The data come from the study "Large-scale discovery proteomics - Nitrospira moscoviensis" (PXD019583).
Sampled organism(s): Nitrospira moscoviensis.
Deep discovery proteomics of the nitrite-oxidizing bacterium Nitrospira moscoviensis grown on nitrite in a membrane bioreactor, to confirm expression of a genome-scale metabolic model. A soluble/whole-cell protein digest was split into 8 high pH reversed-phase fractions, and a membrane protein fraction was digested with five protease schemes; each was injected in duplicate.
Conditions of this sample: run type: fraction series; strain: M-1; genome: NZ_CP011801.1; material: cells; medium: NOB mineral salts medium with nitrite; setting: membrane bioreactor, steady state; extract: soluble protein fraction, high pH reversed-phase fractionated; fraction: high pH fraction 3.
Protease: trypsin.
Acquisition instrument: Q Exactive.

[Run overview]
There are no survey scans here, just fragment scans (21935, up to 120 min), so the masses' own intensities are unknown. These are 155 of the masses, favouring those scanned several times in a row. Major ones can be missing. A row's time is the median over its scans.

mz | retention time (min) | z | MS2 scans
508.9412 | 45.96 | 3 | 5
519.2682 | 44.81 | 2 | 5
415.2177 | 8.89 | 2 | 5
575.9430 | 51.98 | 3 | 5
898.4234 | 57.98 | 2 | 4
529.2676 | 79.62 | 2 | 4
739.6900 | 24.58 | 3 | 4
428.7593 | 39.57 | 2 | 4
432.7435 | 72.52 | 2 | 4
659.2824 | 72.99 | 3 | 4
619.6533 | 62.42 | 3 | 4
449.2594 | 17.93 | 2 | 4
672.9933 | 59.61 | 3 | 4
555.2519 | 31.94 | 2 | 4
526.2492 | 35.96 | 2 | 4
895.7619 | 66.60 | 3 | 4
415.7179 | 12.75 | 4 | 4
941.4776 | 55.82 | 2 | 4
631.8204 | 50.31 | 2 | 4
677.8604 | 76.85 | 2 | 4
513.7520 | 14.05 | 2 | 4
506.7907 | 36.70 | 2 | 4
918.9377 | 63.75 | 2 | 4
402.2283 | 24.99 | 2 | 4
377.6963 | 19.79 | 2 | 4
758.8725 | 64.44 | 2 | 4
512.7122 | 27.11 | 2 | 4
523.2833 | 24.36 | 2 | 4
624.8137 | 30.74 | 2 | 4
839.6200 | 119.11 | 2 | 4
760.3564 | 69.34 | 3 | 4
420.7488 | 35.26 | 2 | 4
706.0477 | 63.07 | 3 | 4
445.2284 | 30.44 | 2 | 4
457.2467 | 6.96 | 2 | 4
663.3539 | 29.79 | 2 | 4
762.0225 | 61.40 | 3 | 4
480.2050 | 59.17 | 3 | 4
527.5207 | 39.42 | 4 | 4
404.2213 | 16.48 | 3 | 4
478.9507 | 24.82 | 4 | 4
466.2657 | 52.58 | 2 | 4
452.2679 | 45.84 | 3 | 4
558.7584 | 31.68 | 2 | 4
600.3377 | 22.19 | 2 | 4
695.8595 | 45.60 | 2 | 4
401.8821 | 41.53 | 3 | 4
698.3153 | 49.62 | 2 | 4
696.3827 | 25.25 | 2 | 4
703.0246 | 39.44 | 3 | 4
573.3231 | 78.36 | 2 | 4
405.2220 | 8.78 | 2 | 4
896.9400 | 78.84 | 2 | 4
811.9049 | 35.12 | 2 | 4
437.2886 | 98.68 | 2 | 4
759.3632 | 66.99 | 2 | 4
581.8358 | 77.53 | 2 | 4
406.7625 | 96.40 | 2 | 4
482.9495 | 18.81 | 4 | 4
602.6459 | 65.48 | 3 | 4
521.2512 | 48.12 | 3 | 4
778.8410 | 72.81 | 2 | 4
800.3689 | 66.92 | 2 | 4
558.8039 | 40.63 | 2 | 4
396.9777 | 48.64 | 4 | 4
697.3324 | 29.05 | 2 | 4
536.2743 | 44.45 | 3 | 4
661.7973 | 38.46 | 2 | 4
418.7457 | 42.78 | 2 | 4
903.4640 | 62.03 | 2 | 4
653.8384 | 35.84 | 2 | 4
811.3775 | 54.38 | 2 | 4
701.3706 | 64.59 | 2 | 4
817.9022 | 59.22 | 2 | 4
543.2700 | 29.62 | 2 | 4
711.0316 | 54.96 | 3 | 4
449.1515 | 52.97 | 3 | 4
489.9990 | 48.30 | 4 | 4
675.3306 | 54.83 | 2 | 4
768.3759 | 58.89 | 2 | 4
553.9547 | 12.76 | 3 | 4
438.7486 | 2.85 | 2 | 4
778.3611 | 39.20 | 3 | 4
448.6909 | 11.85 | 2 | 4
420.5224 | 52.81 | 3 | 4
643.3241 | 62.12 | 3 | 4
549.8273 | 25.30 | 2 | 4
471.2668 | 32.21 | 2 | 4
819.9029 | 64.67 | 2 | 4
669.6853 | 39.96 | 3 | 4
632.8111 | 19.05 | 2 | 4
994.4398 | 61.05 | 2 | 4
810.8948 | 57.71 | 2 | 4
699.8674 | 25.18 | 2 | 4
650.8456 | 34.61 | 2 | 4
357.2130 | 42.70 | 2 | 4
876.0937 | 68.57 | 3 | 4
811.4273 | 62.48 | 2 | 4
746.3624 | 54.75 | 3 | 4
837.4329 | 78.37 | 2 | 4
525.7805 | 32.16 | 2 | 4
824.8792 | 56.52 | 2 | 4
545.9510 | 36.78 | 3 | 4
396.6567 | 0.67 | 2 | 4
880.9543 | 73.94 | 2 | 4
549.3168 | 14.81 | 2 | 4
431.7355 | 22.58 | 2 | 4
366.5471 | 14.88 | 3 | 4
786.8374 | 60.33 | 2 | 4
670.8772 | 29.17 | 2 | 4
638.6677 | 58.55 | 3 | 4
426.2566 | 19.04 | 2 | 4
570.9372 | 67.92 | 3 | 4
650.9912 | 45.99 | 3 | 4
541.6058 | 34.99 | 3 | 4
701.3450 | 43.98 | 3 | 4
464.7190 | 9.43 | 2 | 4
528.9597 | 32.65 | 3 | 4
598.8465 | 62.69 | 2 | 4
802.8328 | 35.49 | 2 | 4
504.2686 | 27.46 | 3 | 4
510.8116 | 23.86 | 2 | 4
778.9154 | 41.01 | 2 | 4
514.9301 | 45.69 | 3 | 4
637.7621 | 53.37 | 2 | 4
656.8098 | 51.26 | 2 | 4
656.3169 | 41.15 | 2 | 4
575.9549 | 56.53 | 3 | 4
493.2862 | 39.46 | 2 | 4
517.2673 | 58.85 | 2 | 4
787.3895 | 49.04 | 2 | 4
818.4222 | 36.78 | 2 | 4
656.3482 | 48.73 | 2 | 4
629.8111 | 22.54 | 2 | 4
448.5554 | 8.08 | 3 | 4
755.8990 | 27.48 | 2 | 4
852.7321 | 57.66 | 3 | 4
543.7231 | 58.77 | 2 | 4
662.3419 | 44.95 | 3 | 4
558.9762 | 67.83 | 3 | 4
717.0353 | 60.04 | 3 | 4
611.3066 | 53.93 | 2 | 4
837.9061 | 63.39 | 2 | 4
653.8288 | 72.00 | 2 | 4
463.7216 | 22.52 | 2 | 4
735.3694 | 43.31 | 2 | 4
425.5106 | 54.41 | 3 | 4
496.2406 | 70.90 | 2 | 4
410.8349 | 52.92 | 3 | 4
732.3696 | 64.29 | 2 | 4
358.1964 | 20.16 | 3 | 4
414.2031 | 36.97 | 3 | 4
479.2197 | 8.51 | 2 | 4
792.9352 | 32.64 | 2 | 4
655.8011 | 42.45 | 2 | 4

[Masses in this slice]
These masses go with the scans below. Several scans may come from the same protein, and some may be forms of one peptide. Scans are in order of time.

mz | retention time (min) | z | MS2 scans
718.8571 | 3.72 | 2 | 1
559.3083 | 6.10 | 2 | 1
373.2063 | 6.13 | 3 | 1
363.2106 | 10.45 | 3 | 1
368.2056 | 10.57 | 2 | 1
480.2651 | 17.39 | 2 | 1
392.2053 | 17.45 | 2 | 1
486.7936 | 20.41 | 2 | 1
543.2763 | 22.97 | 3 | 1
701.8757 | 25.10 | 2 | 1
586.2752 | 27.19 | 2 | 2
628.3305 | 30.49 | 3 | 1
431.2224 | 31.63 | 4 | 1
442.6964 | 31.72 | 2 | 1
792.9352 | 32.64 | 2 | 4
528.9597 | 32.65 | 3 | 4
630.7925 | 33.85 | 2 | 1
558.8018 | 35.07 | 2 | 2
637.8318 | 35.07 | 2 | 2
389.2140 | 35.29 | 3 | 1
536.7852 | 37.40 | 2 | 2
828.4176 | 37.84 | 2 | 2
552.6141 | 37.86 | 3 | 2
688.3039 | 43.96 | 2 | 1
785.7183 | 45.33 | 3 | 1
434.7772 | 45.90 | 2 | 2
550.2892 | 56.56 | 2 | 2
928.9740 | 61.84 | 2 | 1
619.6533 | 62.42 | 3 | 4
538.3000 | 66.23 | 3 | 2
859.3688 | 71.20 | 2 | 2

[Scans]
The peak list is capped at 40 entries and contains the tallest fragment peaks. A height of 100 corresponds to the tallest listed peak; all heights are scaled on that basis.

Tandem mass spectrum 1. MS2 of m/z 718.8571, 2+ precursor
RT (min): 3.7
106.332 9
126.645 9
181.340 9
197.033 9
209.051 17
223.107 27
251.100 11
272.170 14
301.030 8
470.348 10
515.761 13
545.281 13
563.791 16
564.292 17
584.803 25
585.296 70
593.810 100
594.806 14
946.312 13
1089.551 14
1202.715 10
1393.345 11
Suggested sequence: SYPPGQHGQGRPR (probable)
Source protein: Small ribosomal subunit protein uS4 (rpsD, A0A0K2G9P3)
Annotation:
223.107	a2+
251.100	b2+
272.170	y2+
545.281	y10++
585.296	y11-NH3++
593.810	y11++
1089.551	y10+

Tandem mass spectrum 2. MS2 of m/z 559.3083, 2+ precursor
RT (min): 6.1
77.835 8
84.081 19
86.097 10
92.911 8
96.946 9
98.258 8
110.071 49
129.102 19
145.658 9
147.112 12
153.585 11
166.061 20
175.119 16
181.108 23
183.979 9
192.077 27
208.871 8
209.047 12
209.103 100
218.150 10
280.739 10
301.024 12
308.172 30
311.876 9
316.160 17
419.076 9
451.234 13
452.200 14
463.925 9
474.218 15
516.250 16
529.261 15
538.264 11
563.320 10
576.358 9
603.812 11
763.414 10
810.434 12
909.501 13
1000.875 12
Suggested sequence: AHVVNIHEAK (probable)
Source protein: Prevent-host-death family protein (NITMOv2_2773, A0A0K2GEZ0)
Annotation:
84.081	immonium K-NH3
86.097	immonium L/I
110.071	immonium H
129.102	y1-H2O+
147.112	y1+
181.108	a2+
209.103	b2+
218.150	y2+
308.172	b3+
810.434	y7+
909.501	y8+

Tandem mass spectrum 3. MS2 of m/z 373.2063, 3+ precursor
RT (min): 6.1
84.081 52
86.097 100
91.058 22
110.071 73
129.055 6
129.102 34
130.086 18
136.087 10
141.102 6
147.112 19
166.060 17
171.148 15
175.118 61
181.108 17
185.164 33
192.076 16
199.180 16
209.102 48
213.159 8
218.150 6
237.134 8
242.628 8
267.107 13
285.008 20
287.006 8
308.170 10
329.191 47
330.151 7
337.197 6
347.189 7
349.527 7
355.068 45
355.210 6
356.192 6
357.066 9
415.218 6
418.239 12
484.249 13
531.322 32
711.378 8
Same neutral mass as scan 2, at another charge and at about the same time. Shared peaks include that scan's b2+, b3+, y1+ and y2+.
Suggested sequence: AHVVNIHEAK (confident)
Source protein: Prevent-host-death family protein (NITMOv2_2773, A0A0K2GEZ0)
Annotation:
84.081	immonium K-NH3
86.097	immonium L/I
110.071	immonium H
129.102	y1-H2O+
130.086	y1-NH3+
147.112	y1+
181.108	a2+
209.102	b2+
218.150	y2+
242.628	y4++
308.170	b3+
347.189	y3+
349.527	y9+++
356.192	y6++
484.249	y4+
711.378	y6+

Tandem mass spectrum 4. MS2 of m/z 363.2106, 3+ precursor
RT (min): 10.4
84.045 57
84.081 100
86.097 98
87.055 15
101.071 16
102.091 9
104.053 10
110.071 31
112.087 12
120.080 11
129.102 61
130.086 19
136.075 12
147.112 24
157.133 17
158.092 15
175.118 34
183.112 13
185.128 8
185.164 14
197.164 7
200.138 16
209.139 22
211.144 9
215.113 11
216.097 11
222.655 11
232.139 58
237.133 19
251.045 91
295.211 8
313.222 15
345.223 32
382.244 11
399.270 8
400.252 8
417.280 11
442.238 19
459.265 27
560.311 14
Suggested sequence: KAISQTNIGR (confident)
Source protein: ATP-binding protein (NITMOv2_0506, A0A0K2G8N2)
Annotation:
84.045	immonium Q-NH3
84.081	immonium K-NH3
86.097	immonium L/I
87.055	immonium N
101.071	immonium Q
112.087	immonium R-NH3
158.092	y1-NH3+
175.118	y1+
183.112	b2-NH3+
200.138	b2+
215.113	y2-NH3+
232.139	y2+
295.211	b3-H2O+
313.222	b3+
345.223	y3+
382.244	b4-H2O+
400.252	b4+
442.238	y4-NH3+
459.265	y4+
560.311	y5+

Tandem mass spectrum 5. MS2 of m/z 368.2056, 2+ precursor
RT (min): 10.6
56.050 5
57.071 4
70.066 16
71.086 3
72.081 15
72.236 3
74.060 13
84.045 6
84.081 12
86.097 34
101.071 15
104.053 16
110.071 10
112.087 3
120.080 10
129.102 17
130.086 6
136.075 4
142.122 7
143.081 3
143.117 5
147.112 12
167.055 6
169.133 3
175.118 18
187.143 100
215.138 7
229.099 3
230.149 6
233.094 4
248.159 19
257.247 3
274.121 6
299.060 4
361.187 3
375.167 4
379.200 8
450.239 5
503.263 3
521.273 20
Suggested sequence: TIAAMTK (confident)
Source protein: 2-isopropylmalate synthase (leuA, A0A0K2G8K3)
Annotation:
74.060	a1+
84.081	immonium K-NH3
86.097	immonium L/I
104.053	immonium M
129.102	y1-H2O+
130.086	y1-NH3+
143.081	int(AA)
147.112	y1+
187.143	a2+
215.138	b2+
230.149	y2-H2O+
233.094	int(MT)
248.159	y2+
274.121	int(AAM)
361.187	y3-H2O+
375.167	int(AAMT)
379.200	y3+
450.239	y4+
503.263	y5-H2O+
521.273	y5+

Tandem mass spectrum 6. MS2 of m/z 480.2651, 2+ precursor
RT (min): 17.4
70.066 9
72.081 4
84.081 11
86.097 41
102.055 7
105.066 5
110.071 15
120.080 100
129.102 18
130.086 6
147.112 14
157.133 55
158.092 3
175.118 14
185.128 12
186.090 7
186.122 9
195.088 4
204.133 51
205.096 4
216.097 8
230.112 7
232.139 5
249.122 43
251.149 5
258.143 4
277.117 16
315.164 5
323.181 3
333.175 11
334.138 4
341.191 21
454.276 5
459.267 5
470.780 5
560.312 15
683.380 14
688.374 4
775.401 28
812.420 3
Relative to scan 4, the neutral mass is about 128.09 Da lighter. The peaks in common include that scan's y1+, y2+, y4+ and y5+. Shifted by that mass: scan 4's b3+ to 185.128 (b2+ here).
Suggested sequence: AISQTNIGR (confident)
Source protein: ATP-binding protein (NITMOv2_0506, A0A0K2G8N2)
Annotation:
86.097	immonium L/I
157.133	a2+
158.092	y1-NH3+
175.118	y1+
185.128	b2+
232.139	y2+
459.267	y4+
560.312	y5+
688.374	y6+
775.401	y7+

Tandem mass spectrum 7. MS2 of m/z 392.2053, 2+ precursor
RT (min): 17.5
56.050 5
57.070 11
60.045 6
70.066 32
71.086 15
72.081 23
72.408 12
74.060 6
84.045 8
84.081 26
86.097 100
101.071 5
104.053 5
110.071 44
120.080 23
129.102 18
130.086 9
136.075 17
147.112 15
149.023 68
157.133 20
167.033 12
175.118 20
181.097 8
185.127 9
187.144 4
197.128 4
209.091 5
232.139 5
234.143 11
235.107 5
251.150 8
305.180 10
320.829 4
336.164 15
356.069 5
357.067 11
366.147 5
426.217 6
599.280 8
Suggested sequence: LAYMASK (probable)
Source protein: 2-isopropylmalate synthase (leuA, A0A0K2G8K3)
Annotation:
60.045	immonium S
84.081	immonium K-NH3
86.097	immonium L/I
104.053	immonium M
129.102	y1-H2O+
130.086	y1-NH3+
136.075	immonium Y
147.112	y1+
157.133	a2+
185.127	b2+
234.143	y2+
305.180	y3+
366.147	int(AYM)
599.280	y5+

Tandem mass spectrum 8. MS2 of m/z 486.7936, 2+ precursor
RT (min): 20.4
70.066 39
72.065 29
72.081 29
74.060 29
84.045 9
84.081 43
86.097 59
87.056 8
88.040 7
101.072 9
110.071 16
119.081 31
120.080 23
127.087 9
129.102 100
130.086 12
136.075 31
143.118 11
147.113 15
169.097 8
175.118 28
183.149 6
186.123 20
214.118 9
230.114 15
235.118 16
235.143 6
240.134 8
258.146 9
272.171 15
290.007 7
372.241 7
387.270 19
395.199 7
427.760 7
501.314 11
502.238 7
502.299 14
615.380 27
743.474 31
Suggested sequence: TQKLDVLR (confident)
Source protein: ATP-binding protein (NITMOv2_0506, A0A0K2G8N2)
Annotation:
72.081	immonium V
74.060	a1+
84.045	immonium Q-NH3
84.081	immonium K-NH3
86.097	immonium L/I
88.040	immonium D
101.072	immonium Q
175.118	y1+
230.114	b2+
372.241	y6++
387.270	y3+
427.760	y7-NH3++
502.299	y4+
615.380	y5+
743.474	y6+

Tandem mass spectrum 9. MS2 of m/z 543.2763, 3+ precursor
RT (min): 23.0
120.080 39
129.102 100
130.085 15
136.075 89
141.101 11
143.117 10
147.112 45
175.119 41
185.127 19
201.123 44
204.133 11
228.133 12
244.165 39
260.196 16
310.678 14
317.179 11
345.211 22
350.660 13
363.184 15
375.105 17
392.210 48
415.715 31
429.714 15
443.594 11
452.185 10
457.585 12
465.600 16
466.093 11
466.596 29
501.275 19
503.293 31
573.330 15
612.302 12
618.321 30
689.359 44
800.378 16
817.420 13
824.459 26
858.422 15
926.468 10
Suggested sequence: TRKDFYQADTQVR (confident)
Source protein: 2-isopropylmalate synthase (leuA, A0A0K2G8K3)
Annotation:
120.080	immonium F
136.075	immonium Y
175.119	y1+
501.275	b4+
503.293	y4+
618.321	y5+
689.359	y6+
817.420	y7+

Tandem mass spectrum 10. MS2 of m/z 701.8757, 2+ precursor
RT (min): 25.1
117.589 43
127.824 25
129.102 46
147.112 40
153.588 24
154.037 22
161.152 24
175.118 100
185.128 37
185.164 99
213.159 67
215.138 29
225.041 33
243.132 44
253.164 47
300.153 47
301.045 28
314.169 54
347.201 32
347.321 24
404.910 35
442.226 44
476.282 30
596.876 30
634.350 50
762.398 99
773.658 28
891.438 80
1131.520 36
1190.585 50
Suggested sequence: VLEGLEGASAGSGKK (probable)
Source protein: ATP-binding protein (NITMOv2_0506, A0A0K2G8N2)
Annotation:
129.102	y1-H2O+
147.112	y1+
185.164	a2+
213.159	b2+
300.153	int(LEG)
476.282	y5+
634.350	y7+
762.398	y9+
891.438	y10+
1190.585	y13+

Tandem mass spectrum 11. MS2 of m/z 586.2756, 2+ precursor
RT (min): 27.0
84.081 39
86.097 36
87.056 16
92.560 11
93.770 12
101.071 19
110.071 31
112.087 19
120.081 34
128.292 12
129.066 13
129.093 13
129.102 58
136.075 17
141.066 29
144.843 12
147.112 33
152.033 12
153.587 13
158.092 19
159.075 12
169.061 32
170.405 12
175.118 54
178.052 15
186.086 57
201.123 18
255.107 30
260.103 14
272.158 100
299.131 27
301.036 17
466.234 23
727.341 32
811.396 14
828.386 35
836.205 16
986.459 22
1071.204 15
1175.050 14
Suggested sequence: ANSATNFYQR (confident)
Source protein: Putative helicase (NITMOv2_3787, A0A0K2GGT4)
Annotation:
101.071	immonium Q
112.087	immonium R-NH3
120.081	immonium F
136.075	immonium Y
158.092	a2+
169.061	b2-NH3+
175.118	y1+
186.086	b2+
255.107	b3-H2O+
466.234	y3+
727.341	y5+
828.386	y6+
986.459	y8+

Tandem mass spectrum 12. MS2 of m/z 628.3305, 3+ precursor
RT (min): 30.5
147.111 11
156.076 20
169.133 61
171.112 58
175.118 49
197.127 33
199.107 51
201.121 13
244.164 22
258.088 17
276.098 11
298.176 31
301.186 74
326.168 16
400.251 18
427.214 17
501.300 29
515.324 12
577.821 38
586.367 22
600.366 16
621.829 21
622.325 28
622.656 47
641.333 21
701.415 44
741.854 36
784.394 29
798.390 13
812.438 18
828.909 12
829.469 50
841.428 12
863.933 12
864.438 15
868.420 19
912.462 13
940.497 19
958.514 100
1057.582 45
Suggested sequence: RAALNDREQNEAGGILR (probable)
Source protein: Putative helicase (NITMOv2_3787, A0A0K2GGT4)
Annotation:
175.118	y1+
515.324	y5+
586.367	y6+
621.829	y11++
622.325	precursor-H2O+++
622.656	precursor-NH3+++
641.333	b6+
741.854	b14++
784.394	y14-NH3++
798.390	b15++
812.438	y8-NH3+
863.933	y16++
864.438	y16++ iso1
940.497	y9-NH3+
Likely interfering peptide: TPVEQTVTVGPK, charge 2, m/z 628.34; its peaks: y1+ 147.111, b2+ 199.107, y2+ 244.164, b3+ 298.176, y3+ 301.186, y4+ 400.251, b4+ 427.214, y5+ 501.300, y6+ 600.366, y7+ 701.415, y8+ 829.469, y9+ 958.514, y10+ 1057.582

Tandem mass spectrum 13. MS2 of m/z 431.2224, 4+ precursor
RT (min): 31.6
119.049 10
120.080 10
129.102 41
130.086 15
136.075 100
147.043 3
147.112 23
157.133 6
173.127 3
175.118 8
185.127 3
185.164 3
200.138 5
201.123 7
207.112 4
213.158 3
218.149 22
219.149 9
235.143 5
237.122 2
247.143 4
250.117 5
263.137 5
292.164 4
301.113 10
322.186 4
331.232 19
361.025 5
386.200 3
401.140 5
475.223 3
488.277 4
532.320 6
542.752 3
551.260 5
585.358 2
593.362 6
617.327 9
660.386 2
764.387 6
Suggested sequence: YKDDKTNTYYVLAK (probable)
Source protein: Lipoprotein (NITMOv2_3178, A0A0K2GG27)
Annotation:
129.102	y1-H2O+
130.086	y1-NH3+
136.075	immonium Y
147.112	y1+
157.133	int(LA-CO)
185.127	int(LA)
185.164	int(VL-CO)
200.138	y2-H2O+
201.123	y2-NH3+
213.158	int(VL)
218.149	y2+
235.143	int(YV-CO)
263.137	int(YV)
292.164	b2+
331.232	y3+
593.362	y5+

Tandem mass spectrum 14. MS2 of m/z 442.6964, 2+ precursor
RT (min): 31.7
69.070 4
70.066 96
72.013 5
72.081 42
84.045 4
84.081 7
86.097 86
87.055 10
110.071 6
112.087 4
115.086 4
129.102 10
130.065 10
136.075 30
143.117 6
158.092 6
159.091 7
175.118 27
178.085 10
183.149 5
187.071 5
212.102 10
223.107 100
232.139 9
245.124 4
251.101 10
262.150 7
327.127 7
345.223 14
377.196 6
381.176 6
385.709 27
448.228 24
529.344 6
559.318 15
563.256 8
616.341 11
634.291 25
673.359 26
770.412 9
Suggested sequence: SYADWSR (confident)
Source protein: ATP-binding protein (NITMOv2_0506, A0A0K2G8N2)
Annotation:
112.087	immonium R-NH3
136.075	immonium Y
158.092	y1-NH3+
159.091	immonium W
175.118	y1+
223.107	a2+
245.124	y2-NH3+
251.101	b2+
262.150	y2+
448.228	y3+
563.256	y4+
634.291	y5+
Likely interfering peptide: IPNDVLGR, charge 2, m/z 442.25; its peaks: y2+ 232.139, y3+ 345.223, y5+ 559.318, y6+ 673.359, y7+ 770.412

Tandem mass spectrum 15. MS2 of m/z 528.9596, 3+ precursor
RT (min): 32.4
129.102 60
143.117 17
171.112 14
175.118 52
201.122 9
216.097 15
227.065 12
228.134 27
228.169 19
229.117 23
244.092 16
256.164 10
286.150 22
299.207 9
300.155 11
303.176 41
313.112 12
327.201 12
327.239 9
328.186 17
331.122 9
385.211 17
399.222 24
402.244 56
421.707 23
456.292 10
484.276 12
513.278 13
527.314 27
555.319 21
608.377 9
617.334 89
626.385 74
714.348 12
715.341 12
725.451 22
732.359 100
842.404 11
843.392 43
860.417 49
Suggested sequence: VKVEVAVQDSQVQR (confident)
Source protein: Nitrogen regulatory protein PII (glnB, A0A0K2G9Q0)
Annotation:
143.117	int(VA-CO)
171.112	int(VA)
175.118	y1+
201.122	int(VE-CO)
216.097	int(SQ)
228.134	int(VQ)
228.169	b2+
229.117	int(VE)
244.092	int(QD)
286.150	y2-NH3+
300.155	int(EVA)
303.176	y2+
313.112	int(QDS-H2O)
327.239	b3+
328.186	int(VEV)
331.122	int(QDS)
399.222	int(VEVA)
402.244	y3+
421.707	y7-H2O++
513.278	y4-NH3+
608.377	b6-H2O+
617.334	y5+
626.385	b6+
714.348	y6-H2O+
715.341	y6-NH3+
725.451	b7+
732.359	y6+
842.404	y7-H2O+
843.392	y7-NH3+
860.417	y7+

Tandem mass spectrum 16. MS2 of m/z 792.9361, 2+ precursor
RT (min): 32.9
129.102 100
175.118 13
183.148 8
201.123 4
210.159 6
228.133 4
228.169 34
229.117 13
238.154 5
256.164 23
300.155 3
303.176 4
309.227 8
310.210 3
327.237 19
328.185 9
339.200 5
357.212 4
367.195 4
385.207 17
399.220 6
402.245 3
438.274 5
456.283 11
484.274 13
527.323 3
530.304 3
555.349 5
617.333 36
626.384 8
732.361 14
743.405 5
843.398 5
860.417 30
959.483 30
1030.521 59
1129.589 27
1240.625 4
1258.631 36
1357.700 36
The same neutral mass as scan 15, at another charge and at about the same time. Recurring here: scan 15's b3+, b6+, y1+, y2+, y3+, y5+, y6+ and y7+.
Suggested sequence: VKVEVAVQDSQVQR (confident)
Source protein: Nitrogen regulatory protein PII (glnB, A0A0K2G9Q0)
Annotation:
175.118	y1+
201.123	int(VE-CO)
210.159	b2-H2O+
228.133	int(VQ)
228.169	b2+
229.117	int(VE)
300.155	int(EVA)
303.176	y2+
309.227	b3-H2O+
310.210	b3-NH3+
327.237	b3+
328.185	int(VEV)
339.200	int(KVE-H2O)
357.212	int(KVE)
399.220	int(VEVA)
402.245	y3+
438.274	b4-H2O+
456.283	b4+
530.304	y4+
555.349	b5+
617.333	y5+
626.384	b6+
732.361	y6+
743.405	y13++
843.398	y7-NH3+
860.417	y7+
959.483	y8+
1030.521	y9+
1129.589	y10+
1240.625	y11-H2O+
1258.631	y11+
1357.700	y12+

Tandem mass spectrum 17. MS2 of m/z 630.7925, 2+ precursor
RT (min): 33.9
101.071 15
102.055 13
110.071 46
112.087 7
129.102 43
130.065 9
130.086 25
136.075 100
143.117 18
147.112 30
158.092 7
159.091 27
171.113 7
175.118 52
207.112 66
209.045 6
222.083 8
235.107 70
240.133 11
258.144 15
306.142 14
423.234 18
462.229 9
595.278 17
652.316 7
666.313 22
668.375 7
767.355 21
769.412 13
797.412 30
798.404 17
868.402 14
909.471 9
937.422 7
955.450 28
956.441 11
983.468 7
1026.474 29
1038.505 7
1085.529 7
Suggested sequence: YAASTTAGDFTR (confident)
Source protein: Lipoprotein (NITMOv2_3178, A0A0K2GG27)
Annotation:
112.087	immonium R-NH3
136.075	immonium Y
158.092	y1-NH3+
175.118	y1+
207.112	a2+
235.107	b2+
306.142	b3+
423.234	y3+
595.278	b6+
666.313	b7+
767.355	y7+
868.402	y8+
937.422	y9-H2O+
955.450	y9+
1026.474	y10+

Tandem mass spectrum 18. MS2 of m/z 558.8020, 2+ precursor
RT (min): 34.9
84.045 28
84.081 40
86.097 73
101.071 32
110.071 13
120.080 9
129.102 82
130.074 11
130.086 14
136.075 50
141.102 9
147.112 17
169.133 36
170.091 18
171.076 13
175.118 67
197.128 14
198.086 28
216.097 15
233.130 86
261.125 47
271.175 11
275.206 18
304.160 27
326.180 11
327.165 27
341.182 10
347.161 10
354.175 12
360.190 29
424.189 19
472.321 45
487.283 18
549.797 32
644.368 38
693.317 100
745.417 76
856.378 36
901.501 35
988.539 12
Suggested sequence: QSGVTGDALLR (confident)
Source protein: Small ribosomal subunit protein uS4 (rpsD, A0A0K2G9P3)
Annotation:
84.045	immonium Q-NH3
86.097	immonium L/I
101.071	a1+
175.118	y1+
198.086	b2-H2O+
216.097	b2+
271.175	y2-NH3+
354.175	b4-H2O+
472.321	y4+
549.797	precursor-H2O++
644.368	y6+
745.417	y7+
901.501	y9+
988.539	y10+

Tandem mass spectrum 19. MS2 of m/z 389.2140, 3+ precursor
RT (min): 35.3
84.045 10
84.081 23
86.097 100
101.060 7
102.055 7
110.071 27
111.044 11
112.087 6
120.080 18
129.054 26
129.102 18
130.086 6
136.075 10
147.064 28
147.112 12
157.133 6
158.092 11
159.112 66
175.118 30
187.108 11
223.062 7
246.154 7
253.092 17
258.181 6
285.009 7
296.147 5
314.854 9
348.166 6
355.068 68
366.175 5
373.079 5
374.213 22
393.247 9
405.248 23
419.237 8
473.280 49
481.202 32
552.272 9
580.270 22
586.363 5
Suggested sequence: HDLDVIVQAR (confident)
Source protein: Putative helicase (NITMOv2_3787, A0A0K2GGT4)
Annotation:
84.045	immonium Q-NH3
86.097	immonium L/I
110.071	immonium H
112.087	immonium R-NH3
158.092	y1-NH3+
175.118	y1+
246.154	y2+
253.092	b2+
348.166	b3-H2O+
366.175	b3+
374.213	y3+
473.280	y4+
481.202	b4+
552.272	a5+
580.270	b5+
586.363	y5+

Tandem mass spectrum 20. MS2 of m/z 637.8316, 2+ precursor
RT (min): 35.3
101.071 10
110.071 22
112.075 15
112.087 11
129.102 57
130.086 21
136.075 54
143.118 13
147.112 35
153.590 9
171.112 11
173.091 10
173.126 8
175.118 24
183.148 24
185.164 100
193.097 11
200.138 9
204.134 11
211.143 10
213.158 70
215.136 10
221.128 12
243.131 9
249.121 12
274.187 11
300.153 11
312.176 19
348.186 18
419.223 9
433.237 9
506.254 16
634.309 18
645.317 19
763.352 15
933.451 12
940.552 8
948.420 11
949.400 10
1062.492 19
Compared with scan 10, the neutral mass is about 128.09 Da lighter. The peaks in common include that scan's b2+ and y1+. Moved by the same mass: that scan's y5+ to 348.186 (y4+ here), y7+ to 506.254 (y6+ here), y9+ to 634.309 (y8+ here), y10+ to 763.352 (y9+ here), y13+ to 1062.492 (y12+ here).
Suggested sequence: VLEGLEGASAGSGK (confident)
Source protein: ATP-binding protein (NITMOv2_0506, A0A0K2G8N2)
Annotation:
129.102	y1-H2O+
130.086	y1-NH3+
143.118	int(GL-CO)
147.112	y1+
171.112	int(GL)
185.164	a2+
204.134	y2+
213.158	b2+
215.136	int(LE-CO)
243.131	int(LE)
300.153	int(LEG)
348.186	y4+
419.223	y5+
506.254	y6+
634.309	y8+
763.352	y9+
933.451	y11+
1062.492	y12+

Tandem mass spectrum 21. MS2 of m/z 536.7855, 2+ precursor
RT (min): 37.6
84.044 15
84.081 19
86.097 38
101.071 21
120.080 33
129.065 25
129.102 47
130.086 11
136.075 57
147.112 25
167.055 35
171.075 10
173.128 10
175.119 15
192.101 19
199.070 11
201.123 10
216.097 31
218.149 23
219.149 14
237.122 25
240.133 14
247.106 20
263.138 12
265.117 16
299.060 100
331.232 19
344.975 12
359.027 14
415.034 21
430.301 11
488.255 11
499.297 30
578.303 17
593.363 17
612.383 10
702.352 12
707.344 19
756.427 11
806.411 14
Compared with scan 13, the neutral mass is about 649.30 Da lighter. Recurring here: that scan's y1+, y2+, y3+ and y5+.
Suggested sequence: TNTYYVLAK (confident)
Source protein: Lipoprotein (NITMOv2_3178, A0A0K2GG27)
Annotation:
84.081	immonium K-NH3
86.097	immonium L/I
129.102	y1-H2O+
130.086	y1-NH3+
136.075	immonium Y
147.112	y1+
199.070	b2-NH3+
201.123	y2-NH3+
216.097	b2+
218.149	y2+
331.232	y3+
430.301	y4+
593.363	y5+
756.427	y6+

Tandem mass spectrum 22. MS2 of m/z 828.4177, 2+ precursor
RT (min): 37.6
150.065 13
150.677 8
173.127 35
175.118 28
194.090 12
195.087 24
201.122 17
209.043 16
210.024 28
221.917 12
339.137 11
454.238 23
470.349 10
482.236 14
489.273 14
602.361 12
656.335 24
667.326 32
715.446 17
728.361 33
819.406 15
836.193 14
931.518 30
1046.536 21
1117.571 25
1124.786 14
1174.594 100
Suggested sequence: TVSGHGADTDIITAAAR (confident)
Source protein: 2-isopropylmalate synthase (leuA, A0A0K2G8K3)
Annotation:
173.127	a2+
175.118	y1+
195.087	int(GH)
201.122	b2+
339.137	int(SGHG)
454.238	a5+
482.236	b5+
489.273	y5+
602.361	y6+
656.335	y13++
715.446	y7+
728.361	y15++
819.406	precursor-H2O++
931.518	y9+
1046.536	y10+
1117.571	y11+
1174.594	y12+

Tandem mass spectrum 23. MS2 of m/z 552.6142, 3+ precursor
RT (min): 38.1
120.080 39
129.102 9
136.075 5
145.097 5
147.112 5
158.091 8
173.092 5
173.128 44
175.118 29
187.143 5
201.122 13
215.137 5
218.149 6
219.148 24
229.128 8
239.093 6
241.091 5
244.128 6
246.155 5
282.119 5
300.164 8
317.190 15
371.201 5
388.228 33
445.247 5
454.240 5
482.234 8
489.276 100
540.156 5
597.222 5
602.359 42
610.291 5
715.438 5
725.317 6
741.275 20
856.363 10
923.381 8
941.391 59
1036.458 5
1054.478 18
The same neutral mass as scan 22, at another charge and at about the same time. The peaks in common include scan 22's b2+, b5+, y1+, y5+, y6+ and y7+.
Suggested sequence: TVSGHGADTDIITAAAR (confident)
Source protein: 2-isopropylmalate synthase (leuA, A0A0K2G8K3)
Annotation:
145.097	int(TA-CO)
158.091	y1-NH3+
173.092	int(TA)
173.128	a2+
175.118	y1+
187.143	int(IT-CO)
201.122	b2+
215.137	int(IT)
229.128	y2-NH3+
244.128	int(VSG)
246.155	y2+
282.119	int(SGH)
300.164	y3-NH3+
317.190	y3+
371.201	y4-NH3+
388.228	y4+
454.240	a5+
482.234	b5+
489.276	y5+
602.359	y6+
610.291	b7+
715.438	y7+
725.317	b8+
923.381	b10-H2O+
941.391	b10+
1036.458	b11-H2O+
1054.478	b11+

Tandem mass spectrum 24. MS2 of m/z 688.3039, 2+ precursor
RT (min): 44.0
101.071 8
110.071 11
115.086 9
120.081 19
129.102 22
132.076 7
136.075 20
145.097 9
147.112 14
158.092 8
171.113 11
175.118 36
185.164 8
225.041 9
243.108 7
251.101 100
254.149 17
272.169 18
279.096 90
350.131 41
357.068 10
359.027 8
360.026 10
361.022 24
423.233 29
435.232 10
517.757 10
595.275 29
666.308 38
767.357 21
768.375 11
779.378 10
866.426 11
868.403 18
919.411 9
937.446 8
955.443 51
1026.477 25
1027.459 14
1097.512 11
Relative to scan 17, this peptide measures about 115.02 Da heavier. Recurring here: that scan's y1+, y3+, y7+, y8+, y9+ and y10+. Moved by the same mass: that scan's b2+ to 350.131 (b3+ here).
Suggested sequence: DYAASTTAGDFTR (confident)
Source protein: Lipoprotein (NITMOv2_3178, A0A0K2GG27)
Annotation:
120.081	immonium F
136.075	immonium Y
158.092	y1-NH3+
175.118	y1+
251.101	a2+
279.096	b2+
350.131	b3+
423.233	y3+
595.275	y5+
666.308	y6+
767.357	y7+
868.403	y8+
937.446	y9-H2O+
955.443	y9+
1026.477	y10+
1097.512	y11+

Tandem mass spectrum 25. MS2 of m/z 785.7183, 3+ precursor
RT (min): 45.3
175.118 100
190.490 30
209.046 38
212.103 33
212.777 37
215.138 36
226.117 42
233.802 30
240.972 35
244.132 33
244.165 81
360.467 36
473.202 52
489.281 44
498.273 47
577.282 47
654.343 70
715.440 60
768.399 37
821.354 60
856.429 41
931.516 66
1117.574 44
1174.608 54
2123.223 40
Relative to scan 22, this peptide measures about 699.31 Da heavier. Shared peaks include scan 22's y1+, y5+, y7+, y9+, y11+ and y12+.
Suggested sequence: LEEDGRTVSGHGADTDIITAAAR (probable)
Source protein: 2-isopropylmalate synthase (leuA, A0A0K2G8K3)
Annotation:
175.118	y1+
215.138	a2+
489.281	y5+
715.440	y7+
931.516	y9+
1117.574	y11+
1174.608	y12+

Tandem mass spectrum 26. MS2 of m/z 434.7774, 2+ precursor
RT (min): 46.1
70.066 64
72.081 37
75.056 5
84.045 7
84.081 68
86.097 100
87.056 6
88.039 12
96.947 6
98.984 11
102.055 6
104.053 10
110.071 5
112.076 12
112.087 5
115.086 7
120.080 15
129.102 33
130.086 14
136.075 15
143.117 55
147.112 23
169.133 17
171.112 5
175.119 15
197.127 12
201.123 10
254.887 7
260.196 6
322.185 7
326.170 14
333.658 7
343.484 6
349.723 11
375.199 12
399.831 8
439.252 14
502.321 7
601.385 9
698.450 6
Suggested sequence: GIPVEIIK (confident)
Source protein: ATP phosphoribosyltransferase (hisG, A0A0K2G8S0)
Annotation:
70.066	immonium P
72.081	immonium V
84.045	immonium E-H2O
84.081	immonium K-NH3
86.097	immonium L/I
102.055	immonium E
129.102	y1-H2O+
130.086	y1-NH3+
143.117	a2+
147.112	y1+
169.133	int(PV-CO)
171.112	b2+
197.127	int(PV)
260.196	y2+
326.170	int(PVE)
349.723	y6++
439.252	int(IPVE)
502.321	y4+
601.385	y5+

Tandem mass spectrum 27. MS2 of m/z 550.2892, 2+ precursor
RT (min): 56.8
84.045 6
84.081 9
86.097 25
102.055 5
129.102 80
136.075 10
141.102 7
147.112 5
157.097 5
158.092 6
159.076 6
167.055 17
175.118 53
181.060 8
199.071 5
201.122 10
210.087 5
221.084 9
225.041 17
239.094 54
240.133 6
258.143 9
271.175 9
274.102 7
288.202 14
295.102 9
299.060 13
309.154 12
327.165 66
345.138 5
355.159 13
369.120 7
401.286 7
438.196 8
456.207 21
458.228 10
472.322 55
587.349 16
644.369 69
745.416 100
Against scan 18, the neutral mass is about 17.03 Da lighter. Recurring here: scan 18's y1+, y4+, y6+ and y7+. Moved by the same mass: that scan's b2+ to 199.071.
Suggested sequence: [-17.0265]-QSGVTGDALLR (confident)
Source protein: Small ribosomal subunit protein uS4 (rpsD, A0A0K2G9P3)
Annotation:
84.045	a1+
86.097	immonium L/I
129.102	int(GV-CO)
157.097	int(GV)
158.092	y1-NH3+
159.076	int(TG)
175.118	y1+
181.060	b2-H2O+
199.071	b2+
201.122	int(VT)
240.133	int(GVT-H2O)
258.143	int(GVT)
271.175	y2-NH3+
274.102	int(TGD)
288.202	y2+
327.165	a4+
345.138	int(TGDA)
355.159	b4+
401.286	y3+
438.196	b5-H2O+
456.207	b5+
472.322	y4+
587.349	y5+
644.369	y6+
745.416	y7+

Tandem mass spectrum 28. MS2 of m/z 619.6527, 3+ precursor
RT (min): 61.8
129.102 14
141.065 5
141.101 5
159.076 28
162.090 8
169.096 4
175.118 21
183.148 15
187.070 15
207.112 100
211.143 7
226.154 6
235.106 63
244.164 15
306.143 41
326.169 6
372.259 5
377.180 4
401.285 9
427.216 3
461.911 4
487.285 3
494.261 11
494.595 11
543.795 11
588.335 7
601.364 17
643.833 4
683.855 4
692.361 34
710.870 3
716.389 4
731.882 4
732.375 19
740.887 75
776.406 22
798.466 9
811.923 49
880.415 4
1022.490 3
Suggested sequence: SFAAPPAEVRDDAELLR (confident)
Source protein: ATP-binding protein (NITMOv2_0506, A0A0K2G8N2)
Annotation:
141.101	int(AP-CO)
159.076	int(DA-CO)
169.096	int(AP)
175.118	y1+
187.070	int(DA)
207.112	a2+
235.106	b2+
306.143	b3+
377.180	b4+
401.285	y3+
494.261	y8++
543.795	y9++
601.364	y5+
643.833	y11++
692.361	y12++
716.389	y6+
731.882	y13-H2O++
732.375	y13-NH3++
740.887	y13++
776.406	y14++
811.923	y15++

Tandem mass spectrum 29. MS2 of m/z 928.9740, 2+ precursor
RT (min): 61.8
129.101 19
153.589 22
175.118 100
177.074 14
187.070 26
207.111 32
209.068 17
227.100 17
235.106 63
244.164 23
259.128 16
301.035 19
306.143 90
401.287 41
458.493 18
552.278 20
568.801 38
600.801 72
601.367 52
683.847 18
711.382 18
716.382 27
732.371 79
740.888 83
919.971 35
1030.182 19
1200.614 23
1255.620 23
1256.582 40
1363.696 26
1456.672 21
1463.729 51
The same neutral mass as scan 28, at another charge and at about the same time. Shared peaks include scan 28's b2+, b3+, y1+, y3+, y5+, y6+ and y13++.
Suggested sequence: SFAAPPAEVRDDAELLR (probable)
Source protein: ATP-binding protein (NITMOv2_0506, A0A0K2G8N2)
Annotation:
175.118	y1+
187.070	int(DA)
207.111	a2+
235.106	b2+
306.143	b3+
401.287	y3+
601.367	y5+
683.847	y12-NH3++
716.382	y6+
732.371	y13-NH3++
740.888	y13++
919.971	precursor-H2O++
1256.582	b12+
1456.672	b14+
1463.729	y13-NH3+

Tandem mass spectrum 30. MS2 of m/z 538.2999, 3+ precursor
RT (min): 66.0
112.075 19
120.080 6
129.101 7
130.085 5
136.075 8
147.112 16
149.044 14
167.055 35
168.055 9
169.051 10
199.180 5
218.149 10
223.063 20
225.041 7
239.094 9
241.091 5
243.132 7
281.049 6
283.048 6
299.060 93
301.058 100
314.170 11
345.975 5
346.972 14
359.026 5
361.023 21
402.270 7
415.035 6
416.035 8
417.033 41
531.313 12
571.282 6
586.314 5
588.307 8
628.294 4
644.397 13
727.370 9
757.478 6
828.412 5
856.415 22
Suggested sequence: unknown

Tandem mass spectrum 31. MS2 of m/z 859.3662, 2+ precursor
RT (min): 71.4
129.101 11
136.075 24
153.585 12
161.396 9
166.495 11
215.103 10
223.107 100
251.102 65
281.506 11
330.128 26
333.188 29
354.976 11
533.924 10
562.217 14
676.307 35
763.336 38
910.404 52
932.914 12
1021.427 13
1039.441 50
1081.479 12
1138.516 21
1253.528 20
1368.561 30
Suggested sequence: SYVDDVEFSPMDASR (confident)
Source protein: 2-isopropylmalate synthase (leuA, A0A0K2G8K3)
Annotation:
136.075	immonium Y
215.103	int(VD)
223.107	a2+
251.102	b2+
330.128	int(VDD)
333.188	y3+
562.217	b5-H2O+
676.307	y6+
763.336	y7+
910.404	y8+
1021.427	y9-H2O+
1039.441	y9+
1138.516	y10+
1253.528	y11+
1368.561	y12+

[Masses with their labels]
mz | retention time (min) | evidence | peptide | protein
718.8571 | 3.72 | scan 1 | SYPPGQHGQGRPR | rpsD
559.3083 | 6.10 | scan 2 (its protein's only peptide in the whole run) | AHVVNIHEAK | Prevent-host-death family protein (A0A0K2GEZ0) (rests on one peptide)
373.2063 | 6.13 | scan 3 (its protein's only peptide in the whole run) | AHVVNIHEAK | Prevent-host-death family protein (A0A0K2GEZ0) (rests on one peptide)
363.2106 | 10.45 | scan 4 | KAISQTNIGR | ATP-binding protein (A0A0K2G8N2)
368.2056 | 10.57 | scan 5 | TIAAMTK | leuA
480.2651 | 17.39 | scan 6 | AISQTNIGR | ATP-binding protein (A0A0K2G8N2)
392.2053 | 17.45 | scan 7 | LAYMASK | leuA
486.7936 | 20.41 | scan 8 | TQKLDVLR | ATP-binding protein (A0A0K2G8N2)
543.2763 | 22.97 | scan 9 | TRKDFYQADTQVR | leuA
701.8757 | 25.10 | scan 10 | VLEGLEGASAGSGKK | ATP-binding protein (A0A0K2G8N2)
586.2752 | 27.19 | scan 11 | ANSATNFYQR | Putative helicase (A0A0K2GGT4)
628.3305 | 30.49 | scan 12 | RAALNDREQNEAGGILR | Putative helicase (A0A0K2GGT4)
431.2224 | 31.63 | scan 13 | YKDDKTNTYYVLAK | Lipoprotein (A0A0K2GG27)
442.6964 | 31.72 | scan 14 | SYADWSR | ATP-binding protein (A0A0K2G8N2)
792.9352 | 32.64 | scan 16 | VKVEVAVQDSQVQR | glnB
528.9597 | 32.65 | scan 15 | VKVEVAVQDSQVQR | glnB
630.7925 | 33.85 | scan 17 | YAASTTAGDFTR | Lipoprotein (A0A0K2GG27)
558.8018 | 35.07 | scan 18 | QSGVTGDALLR | rpsD
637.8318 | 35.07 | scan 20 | VLEGLEGASAGSGK | ATP-binding protein (A0A0K2G8N2)
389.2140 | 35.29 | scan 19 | HDLDVIVQAR | Putative helicase (A0A0K2GGT4)
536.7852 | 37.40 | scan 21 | TNTYYVLAK | Lipoprotein (A0A0K2GG27)
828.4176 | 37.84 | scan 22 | TVSGHGADTDIITAAAR | leuA
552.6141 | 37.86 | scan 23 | TVSGHGADTDIITAAAR | leuA
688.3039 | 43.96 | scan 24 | DYAASTTAGDFTR | Lipoprotein (A0A0K2GG27)
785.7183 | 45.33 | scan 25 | LEEDGRTVSGHGADTDIITAAAR | leuA
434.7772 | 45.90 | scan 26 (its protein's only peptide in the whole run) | GIPVEIIK | hisG (rests on one peptide)
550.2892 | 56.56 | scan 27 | [-17.0265]-QSGVTGDALLR | rpsD
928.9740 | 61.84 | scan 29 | SFAAPPAEVRDDAELLR | ATP-binding protein (A0A0K2G8N2)
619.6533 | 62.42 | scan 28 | SFAAPPAEVRDDAELLR | ATP-binding protein (A0A0K2G8N2)
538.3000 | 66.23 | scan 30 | unlabelled | -
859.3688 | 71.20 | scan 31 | SYVDDVEFSPMDASR | leuA

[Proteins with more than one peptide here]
- Scans 1, 18 and 27: 2 peptides of Small ribosomal subunit protein uS4 (rpsD, A0A0K2G9P3). These scans cover residues 37-49 and 84-94 of its 208 residues.
- Scans 4, 6, 8, 10, 14, 20, 28 and 29: 7 peptides of ATP-binding protein (NITMOv2_0506, A0A0K2G8N2). These scans cover residues 175-191, 416-430, 619-625, 634-641 and 729-738 of its 832 residues.
- Scans 5, 7, 9, 22, 23, 25 and 31: 6 peptides of 2-isopropylmalate synthase (leuA, A0A0K2G8K3). These scans cover residues 131-145, 250-262, 434-440, 467-489 and 498-504 of its 514 residues.
- Scans 11, 12 and 19: 3 peptides of Putative helicase (NITMOv2_3787, A0A0K2GGT4). These scans cover residues 84-93, 333-342 and 505-521 of its 593 residues.
- Scans 13, 17, 21 and 24: 4 peptides of Lipoprotein (NITMOv2_3178, A0A0K2GG27). These scans cover residues 90-102 and 130-143 of its 188 residues.